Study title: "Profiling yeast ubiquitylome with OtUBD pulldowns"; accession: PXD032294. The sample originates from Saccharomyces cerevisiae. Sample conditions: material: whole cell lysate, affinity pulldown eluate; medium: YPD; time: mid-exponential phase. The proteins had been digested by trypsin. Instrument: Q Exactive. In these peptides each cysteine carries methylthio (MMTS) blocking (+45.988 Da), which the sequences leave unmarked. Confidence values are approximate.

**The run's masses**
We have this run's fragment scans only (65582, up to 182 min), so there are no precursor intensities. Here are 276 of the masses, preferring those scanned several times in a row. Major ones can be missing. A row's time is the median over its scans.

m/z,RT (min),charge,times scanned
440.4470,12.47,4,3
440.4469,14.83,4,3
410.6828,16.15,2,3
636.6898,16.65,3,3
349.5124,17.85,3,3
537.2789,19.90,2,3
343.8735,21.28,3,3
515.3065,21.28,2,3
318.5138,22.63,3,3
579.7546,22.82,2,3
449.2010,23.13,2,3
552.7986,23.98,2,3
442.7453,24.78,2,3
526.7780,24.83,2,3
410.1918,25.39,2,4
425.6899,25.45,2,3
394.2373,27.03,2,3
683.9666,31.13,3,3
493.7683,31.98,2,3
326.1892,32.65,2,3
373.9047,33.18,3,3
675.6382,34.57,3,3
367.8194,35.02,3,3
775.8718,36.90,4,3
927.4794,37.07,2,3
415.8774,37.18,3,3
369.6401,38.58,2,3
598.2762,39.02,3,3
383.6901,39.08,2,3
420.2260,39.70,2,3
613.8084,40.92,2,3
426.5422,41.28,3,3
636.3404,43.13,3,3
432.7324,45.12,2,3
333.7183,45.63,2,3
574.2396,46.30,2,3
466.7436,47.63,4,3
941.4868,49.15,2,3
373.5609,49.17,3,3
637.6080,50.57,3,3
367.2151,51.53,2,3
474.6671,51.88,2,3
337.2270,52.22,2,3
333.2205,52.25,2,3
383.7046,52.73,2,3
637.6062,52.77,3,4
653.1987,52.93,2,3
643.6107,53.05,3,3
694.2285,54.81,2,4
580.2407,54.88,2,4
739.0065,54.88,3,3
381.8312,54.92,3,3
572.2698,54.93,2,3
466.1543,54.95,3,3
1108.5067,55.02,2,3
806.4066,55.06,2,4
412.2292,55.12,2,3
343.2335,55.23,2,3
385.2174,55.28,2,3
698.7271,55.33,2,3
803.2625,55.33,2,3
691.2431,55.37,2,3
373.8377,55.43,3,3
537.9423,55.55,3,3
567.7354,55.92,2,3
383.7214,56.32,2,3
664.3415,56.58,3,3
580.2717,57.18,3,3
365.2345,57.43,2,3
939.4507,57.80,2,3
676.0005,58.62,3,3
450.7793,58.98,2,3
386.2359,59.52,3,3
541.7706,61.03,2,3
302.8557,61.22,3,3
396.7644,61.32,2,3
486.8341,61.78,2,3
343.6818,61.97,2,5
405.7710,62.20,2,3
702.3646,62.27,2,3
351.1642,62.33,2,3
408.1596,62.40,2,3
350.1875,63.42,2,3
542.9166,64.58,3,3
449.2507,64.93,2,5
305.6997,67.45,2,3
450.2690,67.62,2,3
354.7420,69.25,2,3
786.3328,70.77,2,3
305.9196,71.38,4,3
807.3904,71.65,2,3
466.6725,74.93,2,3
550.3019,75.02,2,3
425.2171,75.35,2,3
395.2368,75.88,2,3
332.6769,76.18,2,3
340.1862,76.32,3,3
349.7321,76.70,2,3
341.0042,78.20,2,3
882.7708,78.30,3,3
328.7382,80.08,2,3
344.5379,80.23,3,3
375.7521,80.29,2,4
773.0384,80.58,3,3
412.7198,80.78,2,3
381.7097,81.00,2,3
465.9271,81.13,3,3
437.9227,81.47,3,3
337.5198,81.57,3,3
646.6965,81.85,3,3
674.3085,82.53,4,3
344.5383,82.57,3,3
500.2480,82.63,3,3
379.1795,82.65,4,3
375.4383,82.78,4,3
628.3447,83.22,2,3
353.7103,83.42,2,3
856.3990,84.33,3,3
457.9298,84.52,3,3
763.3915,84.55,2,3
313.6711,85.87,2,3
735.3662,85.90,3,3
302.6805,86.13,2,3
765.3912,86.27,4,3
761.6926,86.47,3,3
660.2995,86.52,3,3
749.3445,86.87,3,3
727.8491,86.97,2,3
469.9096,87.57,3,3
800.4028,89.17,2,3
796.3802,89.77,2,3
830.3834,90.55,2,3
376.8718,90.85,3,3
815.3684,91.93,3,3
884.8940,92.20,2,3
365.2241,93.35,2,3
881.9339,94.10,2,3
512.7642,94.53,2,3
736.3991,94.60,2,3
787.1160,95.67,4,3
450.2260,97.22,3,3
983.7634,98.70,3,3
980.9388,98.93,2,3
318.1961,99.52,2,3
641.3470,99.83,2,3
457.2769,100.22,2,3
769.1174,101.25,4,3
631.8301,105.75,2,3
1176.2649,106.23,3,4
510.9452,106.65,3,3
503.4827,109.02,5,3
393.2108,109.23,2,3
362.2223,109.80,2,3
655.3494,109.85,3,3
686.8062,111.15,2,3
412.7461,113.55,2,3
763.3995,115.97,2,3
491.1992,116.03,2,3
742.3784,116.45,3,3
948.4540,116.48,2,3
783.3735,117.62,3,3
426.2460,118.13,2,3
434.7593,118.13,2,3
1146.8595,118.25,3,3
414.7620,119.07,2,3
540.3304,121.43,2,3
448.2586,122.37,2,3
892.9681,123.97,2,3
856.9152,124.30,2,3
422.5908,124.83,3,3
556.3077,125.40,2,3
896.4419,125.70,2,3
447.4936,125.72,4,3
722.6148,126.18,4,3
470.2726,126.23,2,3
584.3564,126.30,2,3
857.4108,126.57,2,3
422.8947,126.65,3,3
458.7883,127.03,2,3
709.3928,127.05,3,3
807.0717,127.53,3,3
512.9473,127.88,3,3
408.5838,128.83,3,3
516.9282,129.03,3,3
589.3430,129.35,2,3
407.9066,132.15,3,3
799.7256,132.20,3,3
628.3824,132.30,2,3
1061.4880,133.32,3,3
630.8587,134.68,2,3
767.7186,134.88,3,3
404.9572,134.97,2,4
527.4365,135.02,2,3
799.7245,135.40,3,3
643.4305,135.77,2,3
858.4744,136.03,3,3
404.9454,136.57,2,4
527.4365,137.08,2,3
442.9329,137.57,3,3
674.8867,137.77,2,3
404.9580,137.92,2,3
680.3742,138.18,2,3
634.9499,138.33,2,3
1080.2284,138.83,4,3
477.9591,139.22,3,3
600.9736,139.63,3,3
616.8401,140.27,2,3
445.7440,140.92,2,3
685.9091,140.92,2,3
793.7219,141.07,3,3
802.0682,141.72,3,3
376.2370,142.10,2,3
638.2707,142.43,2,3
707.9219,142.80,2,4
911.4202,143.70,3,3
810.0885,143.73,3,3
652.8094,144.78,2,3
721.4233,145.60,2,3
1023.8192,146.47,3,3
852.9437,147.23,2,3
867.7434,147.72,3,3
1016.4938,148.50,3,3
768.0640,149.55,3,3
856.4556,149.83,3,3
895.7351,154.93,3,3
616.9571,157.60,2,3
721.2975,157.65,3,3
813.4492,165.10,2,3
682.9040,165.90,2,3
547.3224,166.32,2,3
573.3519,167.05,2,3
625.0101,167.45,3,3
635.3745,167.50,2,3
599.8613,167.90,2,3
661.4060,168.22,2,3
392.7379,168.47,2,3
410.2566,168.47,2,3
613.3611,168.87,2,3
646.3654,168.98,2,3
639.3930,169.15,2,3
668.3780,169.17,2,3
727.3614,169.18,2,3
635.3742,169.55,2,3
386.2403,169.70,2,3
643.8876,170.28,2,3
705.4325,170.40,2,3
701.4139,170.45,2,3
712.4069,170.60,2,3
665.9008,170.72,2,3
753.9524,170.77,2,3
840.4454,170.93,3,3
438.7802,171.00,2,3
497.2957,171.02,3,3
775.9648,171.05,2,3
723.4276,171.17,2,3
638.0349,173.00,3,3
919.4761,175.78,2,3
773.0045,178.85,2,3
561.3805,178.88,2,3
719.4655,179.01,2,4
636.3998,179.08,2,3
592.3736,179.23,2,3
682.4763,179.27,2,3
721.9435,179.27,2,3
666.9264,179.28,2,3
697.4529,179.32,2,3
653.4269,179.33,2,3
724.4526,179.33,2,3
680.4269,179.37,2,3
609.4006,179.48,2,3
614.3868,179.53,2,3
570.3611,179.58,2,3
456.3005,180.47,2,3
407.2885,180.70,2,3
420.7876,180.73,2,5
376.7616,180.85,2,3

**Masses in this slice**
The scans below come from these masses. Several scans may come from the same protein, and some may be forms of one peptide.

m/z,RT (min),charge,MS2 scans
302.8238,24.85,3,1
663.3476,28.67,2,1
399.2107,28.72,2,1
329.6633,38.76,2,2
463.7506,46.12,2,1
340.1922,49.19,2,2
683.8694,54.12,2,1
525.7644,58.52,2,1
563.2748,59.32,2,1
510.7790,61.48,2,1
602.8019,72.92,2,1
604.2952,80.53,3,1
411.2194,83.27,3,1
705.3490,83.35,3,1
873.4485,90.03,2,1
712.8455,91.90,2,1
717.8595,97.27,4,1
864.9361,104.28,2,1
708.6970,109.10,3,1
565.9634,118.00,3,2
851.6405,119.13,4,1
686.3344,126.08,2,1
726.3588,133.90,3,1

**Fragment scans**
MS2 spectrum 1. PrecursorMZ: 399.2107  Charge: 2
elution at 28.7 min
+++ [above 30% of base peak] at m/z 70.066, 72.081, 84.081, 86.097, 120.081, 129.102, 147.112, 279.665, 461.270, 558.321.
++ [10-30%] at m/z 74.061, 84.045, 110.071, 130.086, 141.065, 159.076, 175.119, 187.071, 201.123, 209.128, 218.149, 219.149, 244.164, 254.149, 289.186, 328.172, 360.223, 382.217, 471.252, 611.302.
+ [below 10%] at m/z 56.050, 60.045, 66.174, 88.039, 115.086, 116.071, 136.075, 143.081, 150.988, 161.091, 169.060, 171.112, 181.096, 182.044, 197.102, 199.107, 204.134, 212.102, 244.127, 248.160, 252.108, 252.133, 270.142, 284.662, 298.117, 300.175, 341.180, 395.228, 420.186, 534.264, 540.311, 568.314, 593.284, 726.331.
Fragment ions: [(70.07, "imm. P"), (74.06, "imm. T"), (84.05, "a1"), (84.08, "imm. K-NH3"), (115.09, "int(AA-CO)"), (129.10, "y1-H2O"), (130.09, "y1-NH3"), (141.07, "a2"), (143.08, "int(AA)"), (147.11, "y1"), (169.06, "b2"), (171.11, "int(PT-CO)"), (181.10, "int(PT-H2O)"), (199.11, "int(PT)"), (201.12, "y2-NH3"), (212.10, "a3"), (218.15, "y2"), (244.13, "int(TAA)"), (252.13, "int(APT-H2O)"), (270.14, "int(APT)"), (279.67, "y6++"), (289.19, "y3"), (341.18, "int(APTA)"), (360.22, "y4"), (420.19, "b5-H2O"), (461.27, "y5"), (540.31, "y6-H2O"), (558.32, "y6")]
Peptide call: (-17.03)-QGAPTAAAK
How sure: 99%
Other candidates: nothing close

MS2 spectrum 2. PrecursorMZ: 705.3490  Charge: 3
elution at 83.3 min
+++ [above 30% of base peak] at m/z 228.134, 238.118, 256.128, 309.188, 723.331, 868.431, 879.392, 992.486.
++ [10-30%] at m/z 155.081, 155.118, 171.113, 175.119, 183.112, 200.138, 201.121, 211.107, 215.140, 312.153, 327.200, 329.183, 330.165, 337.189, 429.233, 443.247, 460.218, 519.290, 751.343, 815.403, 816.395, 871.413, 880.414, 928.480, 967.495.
Fragment ions: [(155.08, "b2"), (175.12, "y1"), (228.13, "a3"), (238.12, "b3-H2O"), (256.13, "b3"), (327.20, "int(VQV)"), (329.18, "int(TVQ)"), (337.19, "b4-H2O"), (751.34, "y6"), (815.40, "y7-CH4SO"), (871.41, "b9"), (879.39, "y7"), (928.48, "y8-CH4SO"), (992.49, "y8")]
Peptide call: GPTVQVSSDHLIQDM(+15.99)NLSR via the M+1 peak
How sure: 85%
Other candidates: GPTVQ(+0.98)VSSDHLIQDM(+15.99)NLSR, probability 5%

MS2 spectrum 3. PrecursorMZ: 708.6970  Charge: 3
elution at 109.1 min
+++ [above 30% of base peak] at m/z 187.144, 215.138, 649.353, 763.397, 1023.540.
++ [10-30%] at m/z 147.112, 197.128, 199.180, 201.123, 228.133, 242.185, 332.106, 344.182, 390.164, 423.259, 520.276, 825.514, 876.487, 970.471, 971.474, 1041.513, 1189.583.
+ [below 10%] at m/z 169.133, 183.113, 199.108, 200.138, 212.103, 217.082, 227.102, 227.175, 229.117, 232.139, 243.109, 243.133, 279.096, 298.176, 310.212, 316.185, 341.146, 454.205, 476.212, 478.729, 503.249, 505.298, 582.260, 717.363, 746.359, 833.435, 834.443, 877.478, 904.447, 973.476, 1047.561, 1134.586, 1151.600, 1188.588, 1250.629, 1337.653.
Fragment ions: [(147.11, "y1"), (242.19, "b2"), (341.15, "int(NPE)"), (390.16, "int(PEY)"), (423.26, "y3"), (454.21, "int(PNNQ)"), (478.73, "b8-NH3++"), (503.25, "b4-NH3"), (520.28, "b4"), (582.26, "int(PNNQQ)"), (649.35, "y5"), (763.40, "y6"), (876.49, "y7"), (973.48, "b8"), (1023.54, "y8"), (1134.59, "y9-NH3"), (1151.60, "y9")]
Peptide call: LKYDPNNQQFLNPEYIK
How sure: 99%
Other candidates: nothing close

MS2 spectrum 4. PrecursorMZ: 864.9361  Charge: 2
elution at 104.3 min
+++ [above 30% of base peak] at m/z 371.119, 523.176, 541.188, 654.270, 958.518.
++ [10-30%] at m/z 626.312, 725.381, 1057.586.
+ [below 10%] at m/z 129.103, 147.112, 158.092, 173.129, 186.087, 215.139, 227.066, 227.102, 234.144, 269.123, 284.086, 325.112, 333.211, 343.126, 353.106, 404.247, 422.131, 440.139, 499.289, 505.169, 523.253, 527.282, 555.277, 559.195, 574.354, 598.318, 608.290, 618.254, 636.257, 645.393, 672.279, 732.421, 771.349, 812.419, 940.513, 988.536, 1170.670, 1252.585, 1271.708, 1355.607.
Fragment ions: [(129.10, "y1-H2O"), (147.11, "y1"), (215.14, "int(TL)"), (227.07, "b2"), (227.10, "int(PE)"), (234.14, "y2"), (284.09, "b3"), (333.21, "y3"), (343.13, "a4"), (353.11, "b4-H2O"), (371.12, "b4"), (404.25, "y4"), (440.14, "b5-H2O"), (541.19, "b6-H2O"), (555.28, "int(PESAGL)"), (559.20, "b6"), (574.35, "y6"), (645.39, "y7"), (654.27, "b7-H2O"), (672.28, "b7"), (732.42, "y8"), (771.35, "b8"), (940.51, "y10-H2O"), (958.52, "y10"), (1057.59, "y11"), (1170.67, "y12"), (1271.71, "y13")]
Peptide call: EN(-17.03)GSSTLVPESAGLAVSK
How sure: 70%
Other candidates: nothing close

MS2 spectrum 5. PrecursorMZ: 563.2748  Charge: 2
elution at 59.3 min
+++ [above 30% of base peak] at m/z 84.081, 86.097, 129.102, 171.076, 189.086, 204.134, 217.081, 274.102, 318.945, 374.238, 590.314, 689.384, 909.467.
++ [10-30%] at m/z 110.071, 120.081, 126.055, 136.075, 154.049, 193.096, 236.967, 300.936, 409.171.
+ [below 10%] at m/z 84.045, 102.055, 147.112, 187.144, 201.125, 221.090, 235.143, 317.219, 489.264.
Fragment ions: [(84.05, "imm. E-H2O"), (84.08, "imm. K-NH3"), (86.10, "imm. L/I"), (102.06, "imm. E"), (129.10, "y1-H2O"), (136.08, "imm. Y"), (147.11, "y1"), (189.09, "a2"), (193.10, "int(GY-CO)"), (201.13, "int(VT)"), (204.13, "y2"), (217.08, "b2"), (221.09, "int(GY)"), (274.10, "b3"), (317.22, "y3"), (374.24, "y4"), (489.26, "y5"), (590.31, "y6"), (689.38, "y7"), (909.47, "y9")]
Peptide call: SEGYVTDGLGK
How sure: 99%
Other candidates: nothing close

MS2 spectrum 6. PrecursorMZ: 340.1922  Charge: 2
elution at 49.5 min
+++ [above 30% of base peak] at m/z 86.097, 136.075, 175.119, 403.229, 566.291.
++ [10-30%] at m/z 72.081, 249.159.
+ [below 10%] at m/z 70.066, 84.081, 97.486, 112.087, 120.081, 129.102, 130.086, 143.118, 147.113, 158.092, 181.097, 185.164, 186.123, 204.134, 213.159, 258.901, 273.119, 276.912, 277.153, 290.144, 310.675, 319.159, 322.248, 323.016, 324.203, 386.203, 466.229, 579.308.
Fragment ions: [(84.08, "imm. K-NH3"), (86.10, "imm. L/I"), (129.10, "y1-H2O"), (130.09, "y1-NH3"), (136.08, "imm. Y"), (147.11, "y1"), (249.16, "a2"), (277.15, "b2"), (386.20, "y5-NH3"), (403.23, "y5"), (566.29, "y6")]
Peptide call: IYGAGAK
How sure: 75%
Other candidates: nothing close

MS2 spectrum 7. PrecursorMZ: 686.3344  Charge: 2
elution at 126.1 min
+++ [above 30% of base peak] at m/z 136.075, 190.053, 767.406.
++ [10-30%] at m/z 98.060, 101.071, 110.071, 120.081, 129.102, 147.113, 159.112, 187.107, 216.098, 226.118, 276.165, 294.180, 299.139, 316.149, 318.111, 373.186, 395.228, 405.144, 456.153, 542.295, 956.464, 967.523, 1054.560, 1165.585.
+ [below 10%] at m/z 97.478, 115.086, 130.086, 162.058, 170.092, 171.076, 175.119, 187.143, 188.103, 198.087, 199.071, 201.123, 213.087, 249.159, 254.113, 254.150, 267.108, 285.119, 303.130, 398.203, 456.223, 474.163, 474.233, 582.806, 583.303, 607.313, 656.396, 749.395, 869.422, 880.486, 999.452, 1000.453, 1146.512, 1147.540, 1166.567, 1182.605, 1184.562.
Fragment ions: [(101.07, "imm. Q"), (120.08, "imm. F"), (129.10, "y1-H2O"), (130.09, "y1-NH3"), (147.11, "y1"), (162.06, "a1"), (188.10, "int(QS-CO)"), (190.05, "b1"), (198.09, "int(QS-H2O)"), (201.12, "int(SL)"), (216.10, "int(QS)"), (226.12, "int(PQ)"), (254.11, "b2-CH4SO"), (285.12, "int(QSS-H2O)"), (294.18, "y2"), (303.13, "int(QSS)"), (318.11, "b2"), (373.19, "int(PQF)"), (395.23, "y3"), (405.14, "b3"), (474.16, "b4-H2O"), (474.23, "int(PQFT)"), (542.30, "y4"), (582.81, "y10-H2O++"), (583.30, "y10-H2O++ isotope"), (749.40, "y6-H2O"), (767.41, "y6"), (880.49, "y7"), (967.52, "y8"), (1054.56, "y9"), (1165.59, "y10-NH3"), (1182.61, "y10")]
Peptide call: (+42.01)-M(+15.99)QSSLPQFTFK
How sure: 99%
Other candidates: nothing close

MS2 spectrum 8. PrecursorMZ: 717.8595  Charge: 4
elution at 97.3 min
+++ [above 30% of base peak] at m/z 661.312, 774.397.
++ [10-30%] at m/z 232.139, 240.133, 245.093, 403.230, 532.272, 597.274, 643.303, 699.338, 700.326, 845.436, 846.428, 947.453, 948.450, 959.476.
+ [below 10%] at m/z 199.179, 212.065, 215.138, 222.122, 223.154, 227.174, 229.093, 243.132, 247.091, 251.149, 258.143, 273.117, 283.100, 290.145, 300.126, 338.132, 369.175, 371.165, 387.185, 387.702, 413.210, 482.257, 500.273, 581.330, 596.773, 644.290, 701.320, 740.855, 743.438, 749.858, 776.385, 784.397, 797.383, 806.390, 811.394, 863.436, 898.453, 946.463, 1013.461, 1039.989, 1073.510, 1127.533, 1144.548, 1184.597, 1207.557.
Fragment ions: [(199.18, "int(II-CO)"), (215.14, "int(EI-CO)"), (227.17, "int(II)"), (229.09, "int(NN)"), (240.13, "b2-H2O"), (243.13, "int(EI)"), (258.14, "b2"), (273.12, "y2-NH3"), (290.15, "y2"), (300.13, "int(ANN)"), (369.18, "b3-H2O"), (371.17, "int(ANNA)"), (387.19, "b3"), (387.70, "y6++"), (403.23, "y3"), (413.21, "int(IANN)"), (482.26, "b4-H2O"), (500.27, "b4"), (532.27, "y4"), (581.33, "b5-H2O"), (643.30, "y5-H2O"), (644.29, "y5-NH3"), (661.31, "y5"), (699.34, "y18+++"), (740.86, "b13-H2O++"), (749.86, "b13++"), (774.40, "y6"), (797.38, "b14-H2O++"), (806.39, "b14++"), (845.44, "y7"), (863.44, "y15-NH3++"), (898.45, "b16++"), (946.46, "b17-H2O++"), (959.48, "y8"), (1039.99, "y18-NH3++"), (1073.51, "y9"), (1127.53, "y10-NH3"), (1144.55, "y10")]
Peptide call: EKEIVSSHESKEDIIANNAIEEIDR
How sure: 99%
Other candidates: nothing close

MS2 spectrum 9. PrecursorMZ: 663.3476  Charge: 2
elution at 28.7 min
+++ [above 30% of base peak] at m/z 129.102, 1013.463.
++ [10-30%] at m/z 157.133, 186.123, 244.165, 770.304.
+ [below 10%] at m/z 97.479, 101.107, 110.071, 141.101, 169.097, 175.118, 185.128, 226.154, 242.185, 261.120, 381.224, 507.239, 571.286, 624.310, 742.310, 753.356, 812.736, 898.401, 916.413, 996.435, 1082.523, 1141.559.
Fragment ions: [(101.11, "imm. K"), (110.07, "imm. H"), (129.10, "y1-H2O"), (157.13, "a2"), (185.13, "b2"), (226.15, "y2-H2O"), (242.19, "int(IK)"), (244.17, "y2"), (261.12, "int(PY)"), (381.22, "y3"), (507.24, "y8++"), (571.29, "y9++"), (624.31, "y5"), (753.36, "y6"), (770.30, "int(PYEENH)"), (898.40, "y7-H2O"), (916.41, "y7"), (996.44, "y8-NH3"), (1013.46, "y8"), (1082.52, "b9"), (1141.56, "y9")]
Peptide call: AIKPYEENHPK
How sure: 99%
Other candidates: nothing close

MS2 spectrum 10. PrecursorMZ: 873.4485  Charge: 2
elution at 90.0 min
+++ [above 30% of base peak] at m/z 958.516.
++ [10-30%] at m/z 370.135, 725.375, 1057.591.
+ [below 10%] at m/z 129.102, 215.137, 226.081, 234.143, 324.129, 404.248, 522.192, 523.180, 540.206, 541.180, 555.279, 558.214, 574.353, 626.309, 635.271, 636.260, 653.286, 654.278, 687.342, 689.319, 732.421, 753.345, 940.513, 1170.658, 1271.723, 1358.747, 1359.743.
Fragment ions: [(129.10, "y1-H2O"), (215.14, "int(TL)"), (226.08, "b2-H2O"), (234.14, "y2"), (370.14, "b4-H2O"), (404.25, "y4"), (558.21, "b6-H2O"), (574.35, "y6"), (732.42, "y8"), (940.51, "y10-H2O"), (958.52, "y10"), (1057.59, "y11"), (1170.66, "y12"), (1271.72, "y13"), (1358.75, "y14"), (1359.74, "y14 isotope")]
Peptide call: ENGSSTLVPESAGLAVSK
How sure: 99%
Other candidates: nothing close

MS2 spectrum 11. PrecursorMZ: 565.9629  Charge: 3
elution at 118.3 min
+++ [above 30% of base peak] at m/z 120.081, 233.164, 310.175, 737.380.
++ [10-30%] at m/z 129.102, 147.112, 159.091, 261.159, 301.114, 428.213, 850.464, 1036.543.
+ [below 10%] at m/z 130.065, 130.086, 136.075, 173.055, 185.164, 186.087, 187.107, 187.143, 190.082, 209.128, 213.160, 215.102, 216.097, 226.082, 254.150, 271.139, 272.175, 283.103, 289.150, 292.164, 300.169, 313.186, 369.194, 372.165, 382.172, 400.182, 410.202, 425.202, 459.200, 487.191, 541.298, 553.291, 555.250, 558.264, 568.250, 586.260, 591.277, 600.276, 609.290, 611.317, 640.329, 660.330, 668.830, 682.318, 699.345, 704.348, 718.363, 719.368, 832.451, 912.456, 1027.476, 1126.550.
Fragment ions: [(120.08, "imm. F"), (129.10, "y1-H2O"), (130.09, "y1-NH3"), (136.08, "imm. Y"), (147.11, "y1"), (159.09, "imm. W"), (173.06, "int(DG)"), (185.16, "int(IV-CO)"), (186.09, "int(GQ)"), (187.11, "int(VD-CO)"), (213.16, "int(IV)"), (215.10, "int(VD)"), (233.16, "a2"), (261.16, "b2"), (272.18, "int(WL-CO)"), (292.16, "y2-H2O"), (300.17, "int(WL)"), (301.11, "int(DGQ)"), (310.18, "y2"), (313.19, "int(PSK)"), (369.19, "y6++"), (372.17, "int(GQW)"), (400.18, "int(VDGQ)"), (425.20, "y3"), (428.21, "int(PSKD)"), (487.19, "int(DGQW)"), (553.29, "y4"), (591.28, "int(PSKDY)"), (611.32, "y10++"), (640.33, "y5"), (660.33, "b6"), (668.83, "y11++"), (718.36, "y12++"), (719.37, "y6-H2O"), (737.38, "y6"), (832.45, "y7-H2O"), (850.46, "y7"), (1036.54, "y8"), (1126.55, "b10-NH3")]
Peptide call: FIVDGQWLPSKDYK
How sure: 99%
Other candidates: nothing close

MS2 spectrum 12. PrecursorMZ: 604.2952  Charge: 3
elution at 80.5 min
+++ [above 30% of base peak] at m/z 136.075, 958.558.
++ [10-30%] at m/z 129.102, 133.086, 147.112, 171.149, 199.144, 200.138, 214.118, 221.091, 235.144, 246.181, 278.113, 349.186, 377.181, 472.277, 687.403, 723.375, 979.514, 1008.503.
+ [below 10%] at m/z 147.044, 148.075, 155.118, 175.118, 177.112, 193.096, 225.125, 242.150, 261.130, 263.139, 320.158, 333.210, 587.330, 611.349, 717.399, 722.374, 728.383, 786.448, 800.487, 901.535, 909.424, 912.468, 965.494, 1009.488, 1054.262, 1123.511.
Fragment ions: none made
Peptide call: no peptide assigned

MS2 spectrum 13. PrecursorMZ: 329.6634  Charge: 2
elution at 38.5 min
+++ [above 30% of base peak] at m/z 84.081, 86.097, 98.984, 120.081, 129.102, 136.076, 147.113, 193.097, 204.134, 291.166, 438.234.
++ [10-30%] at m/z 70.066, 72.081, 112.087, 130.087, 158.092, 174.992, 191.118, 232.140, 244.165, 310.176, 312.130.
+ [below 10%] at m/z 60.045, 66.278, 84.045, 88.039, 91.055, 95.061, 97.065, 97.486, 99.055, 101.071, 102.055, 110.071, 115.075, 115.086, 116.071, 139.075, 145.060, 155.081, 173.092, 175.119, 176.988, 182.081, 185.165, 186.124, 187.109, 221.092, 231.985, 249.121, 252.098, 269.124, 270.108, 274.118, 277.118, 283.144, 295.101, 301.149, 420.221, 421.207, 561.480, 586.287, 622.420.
Fragment ions: none made
Peptide call: no confident match

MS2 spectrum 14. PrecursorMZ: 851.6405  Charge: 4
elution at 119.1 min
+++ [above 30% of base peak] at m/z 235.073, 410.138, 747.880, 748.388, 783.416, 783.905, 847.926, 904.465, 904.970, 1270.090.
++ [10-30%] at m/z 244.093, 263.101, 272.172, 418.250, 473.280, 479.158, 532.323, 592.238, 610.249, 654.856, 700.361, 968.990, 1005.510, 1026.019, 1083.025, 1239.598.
Fragment ions: [(235.07, "int(M(+15.99)S)"), (244.09, "int(QD)"), (263.10, "b2"), (410.14, "b3"), (418.25, "y6++"), (479.16, "b4-H2O"), (532.32, "y4"), (592.24, "b5-H2O"), (610.25, "b5"), (654.86, "y10++"), (747.88, "y12++"), (783.42, "y13++"), (847.93, "y14++"), (904.47, "y15++"), (904.97, "y15++ isotope"), (968.99, "y16++"), (1026.02, "y17++"), (1083.03, "y18++")]
Peptide call: FDM(+15.99)SLQQDEENNELEAGEKSEEFRPFIR
How sure: 90%
Other candidates: nothing close

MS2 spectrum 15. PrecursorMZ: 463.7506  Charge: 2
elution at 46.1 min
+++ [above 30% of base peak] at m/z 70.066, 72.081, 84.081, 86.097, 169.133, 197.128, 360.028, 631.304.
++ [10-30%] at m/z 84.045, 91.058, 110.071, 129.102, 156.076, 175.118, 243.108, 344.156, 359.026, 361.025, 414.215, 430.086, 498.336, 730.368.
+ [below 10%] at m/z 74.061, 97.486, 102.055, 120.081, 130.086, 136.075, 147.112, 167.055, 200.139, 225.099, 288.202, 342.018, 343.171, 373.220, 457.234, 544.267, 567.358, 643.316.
Fragment ions: [(70.07, "imm. P"), (72.08, "imm. V"), (74.06, "imm. T"), (86.10, "imm. L/I"), (110.07, "imm. H"), (156.08, "y1"), (169.13, "a2"), (197.13, "b2"), (225.10, "y2-H2O"), (243.11, "y2"), (344.16, "y3"), (414.22, "y8++"), (457.23, "y4"), (544.27, "y5"), (631.30, "y6"), (730.37, "y7")]
Peptide call: VPVSSITSH
How sure: 99%
Other candidates: nothing close

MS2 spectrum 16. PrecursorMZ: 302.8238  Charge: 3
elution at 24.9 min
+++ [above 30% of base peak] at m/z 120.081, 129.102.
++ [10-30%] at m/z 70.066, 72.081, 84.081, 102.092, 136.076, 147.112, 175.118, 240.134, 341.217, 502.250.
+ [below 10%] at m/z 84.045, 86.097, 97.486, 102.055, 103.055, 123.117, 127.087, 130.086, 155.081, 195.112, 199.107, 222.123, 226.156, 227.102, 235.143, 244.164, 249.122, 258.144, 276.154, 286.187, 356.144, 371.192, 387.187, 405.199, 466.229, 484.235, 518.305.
Fragment ions: [(70.07, "imm. P"), (84.05, "imm. E-H2O"), (84.08, "imm. K-NH3"), (102.06, "imm. E"), (120.08, "imm. F"), (129.10, "y1-H2O"), (130.09, "y1-NH3"), (147.11, "y1"), (199.11, "int(PE-CO)"), (226.16, "int(KP)"), (227.10, "int(PE)"), (249.12, "a2"), (258.14, "y2-H2O"), (276.15, "y2"), (356.14, "int(PEE)"), (371.19, "y6-H2O++"), (387.19, "y3-H2O"), (405.20, "y3"), (484.24, "y4-H2O"), (502.25, "y4")]
Peptide call: FEKPEEK
How sure: 99%
Other candidates: nothing close

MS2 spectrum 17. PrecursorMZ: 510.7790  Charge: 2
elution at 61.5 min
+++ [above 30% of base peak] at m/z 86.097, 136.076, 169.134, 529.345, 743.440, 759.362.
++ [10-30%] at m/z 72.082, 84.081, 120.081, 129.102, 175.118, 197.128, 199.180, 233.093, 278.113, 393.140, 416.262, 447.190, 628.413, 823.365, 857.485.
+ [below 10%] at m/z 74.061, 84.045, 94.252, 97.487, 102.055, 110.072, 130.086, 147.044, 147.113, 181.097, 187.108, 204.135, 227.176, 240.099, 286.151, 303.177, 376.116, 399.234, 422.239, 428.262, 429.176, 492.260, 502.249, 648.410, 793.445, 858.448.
Fragment ions: [(72.08, "imm. V"), (84.05, "imm. Q-NH3"), (86.10, "imm. L/I"), (136.08, "imm. Y"), (175.12, "y1"), (199.18, "int(II-CO)"), (227.18, "int(II)"), (278.11, "b2"), (286.15, "y2-NH3"), (303.18, "y2"), (376.12, "b3-NH3"), (393.14, "b3"), (399.23, "y3-NH3"), (416.26, "y3"), (529.35, "y4"), (628.41, "y5"), (743.44, "y6"), (857.49, "y7")]
Peptide call: YNDVIIQR
How sure: 99%
Other candidates: nothing close

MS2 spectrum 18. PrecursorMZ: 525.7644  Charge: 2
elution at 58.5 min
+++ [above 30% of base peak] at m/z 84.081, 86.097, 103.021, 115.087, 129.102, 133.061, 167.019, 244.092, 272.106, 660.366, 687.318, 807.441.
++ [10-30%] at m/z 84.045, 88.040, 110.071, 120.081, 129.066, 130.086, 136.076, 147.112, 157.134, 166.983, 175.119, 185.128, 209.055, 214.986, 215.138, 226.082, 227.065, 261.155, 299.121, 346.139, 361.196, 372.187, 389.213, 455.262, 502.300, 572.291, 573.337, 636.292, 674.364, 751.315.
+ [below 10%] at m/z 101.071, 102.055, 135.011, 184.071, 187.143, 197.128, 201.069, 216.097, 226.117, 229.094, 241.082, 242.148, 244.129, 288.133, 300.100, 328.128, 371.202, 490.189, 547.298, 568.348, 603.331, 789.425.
Fragment ions: [(84.05, "imm. Q-NH3"), (84.08, "imm. K-NH3"), (86.10, "imm. L/I"), (88.04, "a1"), (101.07, "imm. Q"), (120.08, "imm. F"), (129.10, "y1-H2O"), (130.09, "y1-NH3"), (147.11, "y1"), (216.10, "a2"), (226.08, "b2-H2O"), (227.07, "b2-NH3"), (244.09, "b2"), (244.13, "y2-NH3"), (261.16, "y2"), (371.20, "y3-H2O"), (372.19, "y3-NH3"), (389.21, "y3"), (502.30, "y4"), (573.34, "y5"), (660.37, "y6"), (789.43, "y7-H2O"), (807.44, "y7")]
Peptide call: DQFSALQNK
How sure: 99%
Other candidates: nothing close

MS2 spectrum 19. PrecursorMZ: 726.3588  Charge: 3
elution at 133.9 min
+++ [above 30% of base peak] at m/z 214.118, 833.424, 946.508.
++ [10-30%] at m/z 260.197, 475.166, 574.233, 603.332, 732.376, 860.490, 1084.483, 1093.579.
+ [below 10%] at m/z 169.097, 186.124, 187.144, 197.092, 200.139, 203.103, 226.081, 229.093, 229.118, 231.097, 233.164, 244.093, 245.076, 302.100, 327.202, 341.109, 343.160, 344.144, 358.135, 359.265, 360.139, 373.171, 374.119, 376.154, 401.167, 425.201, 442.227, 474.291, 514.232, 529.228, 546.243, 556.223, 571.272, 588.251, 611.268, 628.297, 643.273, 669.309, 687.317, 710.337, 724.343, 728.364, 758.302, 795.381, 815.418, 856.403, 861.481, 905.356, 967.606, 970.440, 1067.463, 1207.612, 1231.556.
Fragment ions: [(186.12, "a2"), (197.09, "b2-NH3"), (203.10, "int(TE-CO)"), (214.12, "b2"), (226.08, "int(EN-H2O)"), (229.09, "int(NN)"), (229.12, "int(ID)"), (231.10, "int(TE)"), (244.09, "int(EN)"), (245.08, "int(DE)"), (260.20, "y2"), (302.10, "int(DEG)"), (327.20, "b3"), (343.16, "int(NID)"), (344.14, "int(EDV)"), (358.14, "int(ENN)"), (359.27, "y3"), (360.14, "int(TEE)"), (374.12, "int(EED)"), (401.17, "int(DEGV)"), (425.20, "b4-NH3"), (442.23, "b4"), (474.29, "y4"), (475.17, "int(TEED)"), (571.27, "b5"), (603.33, "y5"), (611.27, "b6-NH3"), (628.30, "b6"), (710.34, "b7-NH3"), (732.38, "y6"), (795.38, "y14-NH3++"), (815.42, "y7-H2O"), (833.42, "y7"), (856.40, "b8"), (946.51, "y8"), (970.44, "b9"), (1067.46, "b10-NH3"), (1084.48, "b10"), (1093.58, "y9"), (1207.61, "y10"), (1231.56, "b11")]
Peptide call: VNIDEGVENNFITEEDVIK
How sure: 99%
Other candidates: nothing close

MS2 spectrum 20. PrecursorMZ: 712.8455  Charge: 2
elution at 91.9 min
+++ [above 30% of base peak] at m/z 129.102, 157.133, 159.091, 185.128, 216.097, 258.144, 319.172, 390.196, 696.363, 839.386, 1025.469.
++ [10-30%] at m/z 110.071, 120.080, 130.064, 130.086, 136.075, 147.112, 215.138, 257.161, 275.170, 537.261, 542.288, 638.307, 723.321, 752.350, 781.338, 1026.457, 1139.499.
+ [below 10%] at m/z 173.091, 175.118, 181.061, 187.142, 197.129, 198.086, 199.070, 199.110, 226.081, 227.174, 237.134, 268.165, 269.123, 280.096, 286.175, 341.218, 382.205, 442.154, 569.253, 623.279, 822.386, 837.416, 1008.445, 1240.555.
Fragment ions: [(120.08, "imm. F"), (129.10, "y1-H2O"), (130.09, "y1-NH3"), (147.11, "y1"), (157.13, "a2"), (159.09, "imm. W"), (173.09, "int(AT)"), (185.13, "b2"), (198.09, "int(TN-H2O)"), (216.10, "int(TN)"), (257.16, "y2-H2O"), (258.14, "y2-NH3"), (268.17, "b3-H2O"), (275.17, "y2"), (286.18, "b3"), (382.21, "b4-H2O"), (390.20, "y3"), (537.26, "y4"), (638.31, "y5"), (752.35, "y6"), (839.39, "y7"), (1008.45, "y8-NH3"), (1025.47, "y8"), (1139.50, "y9"), (1240.56, "y10")]
Peptide call: LATNWSNTFDQK
How sure: 99%
Other candidates: nothing close

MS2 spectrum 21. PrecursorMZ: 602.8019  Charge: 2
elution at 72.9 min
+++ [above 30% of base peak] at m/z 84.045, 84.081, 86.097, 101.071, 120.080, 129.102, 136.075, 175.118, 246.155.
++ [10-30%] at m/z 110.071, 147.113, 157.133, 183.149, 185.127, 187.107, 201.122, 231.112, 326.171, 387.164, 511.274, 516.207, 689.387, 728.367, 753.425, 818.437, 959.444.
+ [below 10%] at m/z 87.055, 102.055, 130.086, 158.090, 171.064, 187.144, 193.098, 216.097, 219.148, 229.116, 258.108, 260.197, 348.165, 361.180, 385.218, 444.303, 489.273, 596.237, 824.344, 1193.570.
Fragment ions: [(84.05, "a1"), (84.08, "imm. K-NH3"), (86.10, "imm. L/I"), (101.07, "imm. Q"), (102.06, "imm. E"), (120.08, "imm. F"), (158.09, "y1-NH3"), (175.12, "y1"), (201.12, "int(SL)"), (231.11, "a2"), (246.16, "y2"), (258.11, "int(QE)"), (361.18, "y3"), (387.16, "b3"), (489.27, "y4"), (516.21, "b4"), (689.39, "y6"), (818.44, "y7"), (959.44, "b8")]
Peptide call: (-17.03)-QFQESLKDAR
How sure: 99%
Other candidates: nothing close

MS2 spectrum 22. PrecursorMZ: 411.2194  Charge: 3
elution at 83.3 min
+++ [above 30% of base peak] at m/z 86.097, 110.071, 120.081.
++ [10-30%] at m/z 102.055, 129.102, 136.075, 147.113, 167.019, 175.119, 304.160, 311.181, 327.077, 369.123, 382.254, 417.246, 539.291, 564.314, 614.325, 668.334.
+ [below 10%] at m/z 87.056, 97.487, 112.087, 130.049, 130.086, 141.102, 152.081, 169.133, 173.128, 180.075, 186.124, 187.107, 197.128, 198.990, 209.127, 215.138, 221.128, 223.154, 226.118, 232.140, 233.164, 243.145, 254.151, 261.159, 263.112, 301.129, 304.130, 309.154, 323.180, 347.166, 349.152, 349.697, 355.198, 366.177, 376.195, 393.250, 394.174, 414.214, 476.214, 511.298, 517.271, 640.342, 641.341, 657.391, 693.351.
Fragment ions: [(86.10, "imm. L/I"), (102.06, "imm. E"), (112.09, "imm. R-NH3"), (120.08, "imm. F"), (175.12, "y1"), (209.13, "y3++"), (233.16, "int(FL-CO)"), (254.15, "int(PGV)"), (261.16, "int(FL)"), (304.16, "y2"), (311.18, "b3"), (417.25, "y3"), (511.30, "a5"), (539.29, "b5"), (564.31, "y4"), (640.34, "a6"), (668.33, "b6"), (693.35, "y5")]
Peptide call: RPGVEEFLER
How sure: 99%
Other candidates: nothing close

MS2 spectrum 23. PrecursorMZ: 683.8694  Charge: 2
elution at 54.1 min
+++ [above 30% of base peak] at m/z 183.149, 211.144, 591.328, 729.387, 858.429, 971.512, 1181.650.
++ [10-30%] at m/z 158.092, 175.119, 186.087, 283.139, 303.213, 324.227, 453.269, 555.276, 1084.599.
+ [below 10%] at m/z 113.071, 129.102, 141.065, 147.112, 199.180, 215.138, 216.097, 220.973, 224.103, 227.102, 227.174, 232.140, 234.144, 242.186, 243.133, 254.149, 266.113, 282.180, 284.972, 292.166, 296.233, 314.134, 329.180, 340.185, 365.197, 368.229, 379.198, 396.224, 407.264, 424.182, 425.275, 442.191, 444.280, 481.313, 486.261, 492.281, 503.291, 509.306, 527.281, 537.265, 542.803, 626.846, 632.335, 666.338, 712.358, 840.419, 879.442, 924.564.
Fragment ions: [(158.09, "a2"), (175.12, "y1"), (183.15, "int(PL-CO)"), (186.09, "b2"), (199.18, "int(LI-CO)"), (211.14, "int(PL)"), (215.14, "int(IE-CO)"), (227.10, "int(EP)"), (227.17, "int(LI)"), (243.13, "int(IE)"), (266.11, "b3-NH3"), (282.18, "int(APL)"), (283.14, "b3"), (303.21, "y2"), (324.23, "int(PLI)"), (329.18, "int(AEK)"), (340.19, "int(IEP)"), (365.20, "y6++"), (368.23, "a4"), (379.20, "b4-NH3"), (396.22, "b4"), (453.27, "int(PLIE)"), (481.31, "a5"), (486.26, "y8++"), (492.28, "b5-NH3"), (503.29, "y4"), (509.31, "b5"), (542.80, "y9++"), (555.28, "int(PEAEK)"), (591.33, "y10++"), (626.85, "y11++"), (632.34, "y5"), (712.36, "y6-NH3"), (729.39, "y6"), (840.42, "y7-H2O"), (858.43, "y7"), (971.51, "y8"), (1084.60, "y9"), (1181.65, "y10")]
Peptide call: NAPLIEPEAEKR
How sure: 99%
Other candidates: nothing close

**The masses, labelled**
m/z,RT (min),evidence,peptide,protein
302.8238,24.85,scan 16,FEKPEEK,MDG1
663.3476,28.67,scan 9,AIKPYEENHPK,MDG1
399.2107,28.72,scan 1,(-17.03)-QGAPTAAAK,MDG1
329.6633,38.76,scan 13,not assigned,-
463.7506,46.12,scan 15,VPVSSITSH,MDG1
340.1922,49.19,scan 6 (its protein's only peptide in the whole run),IYGAGAK (uncertain),"MIP1, if the peptide is right (rests on one peptide)"
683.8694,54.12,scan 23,NAPLIEPEAEKR,MDG1
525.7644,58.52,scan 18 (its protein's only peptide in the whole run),DQFSALQNK,YPR098C (rests on one peptide)
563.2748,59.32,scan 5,SEGYVTDGLGK,MDG1
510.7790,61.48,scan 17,YNDVIIQR,TIP20
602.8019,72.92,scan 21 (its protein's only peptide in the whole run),(-17.03)-QFQESLKDAR,SLM1 (rests on one peptide)
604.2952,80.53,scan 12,not assigned,-
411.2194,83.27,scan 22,RPGVEEFLER,PSR1
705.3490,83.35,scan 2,GPTVQVSSDHLIQDM(+15.99)NLSR via the M+1 peak,PSR1
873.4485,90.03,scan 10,ENGSSTLVPESAGLAVSK,MDG1
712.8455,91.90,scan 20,LATNWSNTFDQK,TIP20
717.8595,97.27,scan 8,EKEIVSSHESKEDIIANNAIEEIDR,ERP4
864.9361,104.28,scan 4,EN(-17.03)GSSTLVPESAGLAVSK (uncertain),"MDG1, if the peptide is right"
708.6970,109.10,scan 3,LKYDPNNQQFLNPEYIK,TIP20
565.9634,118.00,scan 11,FIVDGQWLPSKDYK,MDG1
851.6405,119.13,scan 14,FDM(+15.99)SLQQDEENNELEAGEKSEEFRPFIR,RER1
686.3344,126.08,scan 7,(+42.01)-M(+15.99)QSSLPQFTFK,MDG1
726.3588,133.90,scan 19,VNIDEGVENNFITEEDVIK,MDG1

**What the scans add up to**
- Scans 1, 5, 7, 9, 10, 11, 15, 16, 19 and 23: 10 peptides of Signal transduction protein MDG1 (MDG1, P53885). These scans cover residues 1-11, 61-93, 96-125, 195-205, 211-221, 277-292 and 315-323 of its 366 residues. Scan 4 may belong here too.
- Scans 2 and 22: 2 peptides of Phosphatase PSR1 (PSR1, Q07800). These scans cover residues 185-203 and 299-308 of its 427 residues.
- Scans 3, 17 and 20: 3 peptides of Protein transport protein TIP20 (TIP20, P33891). These scans cover residues 156-175 and 651-667 of its 701 residues.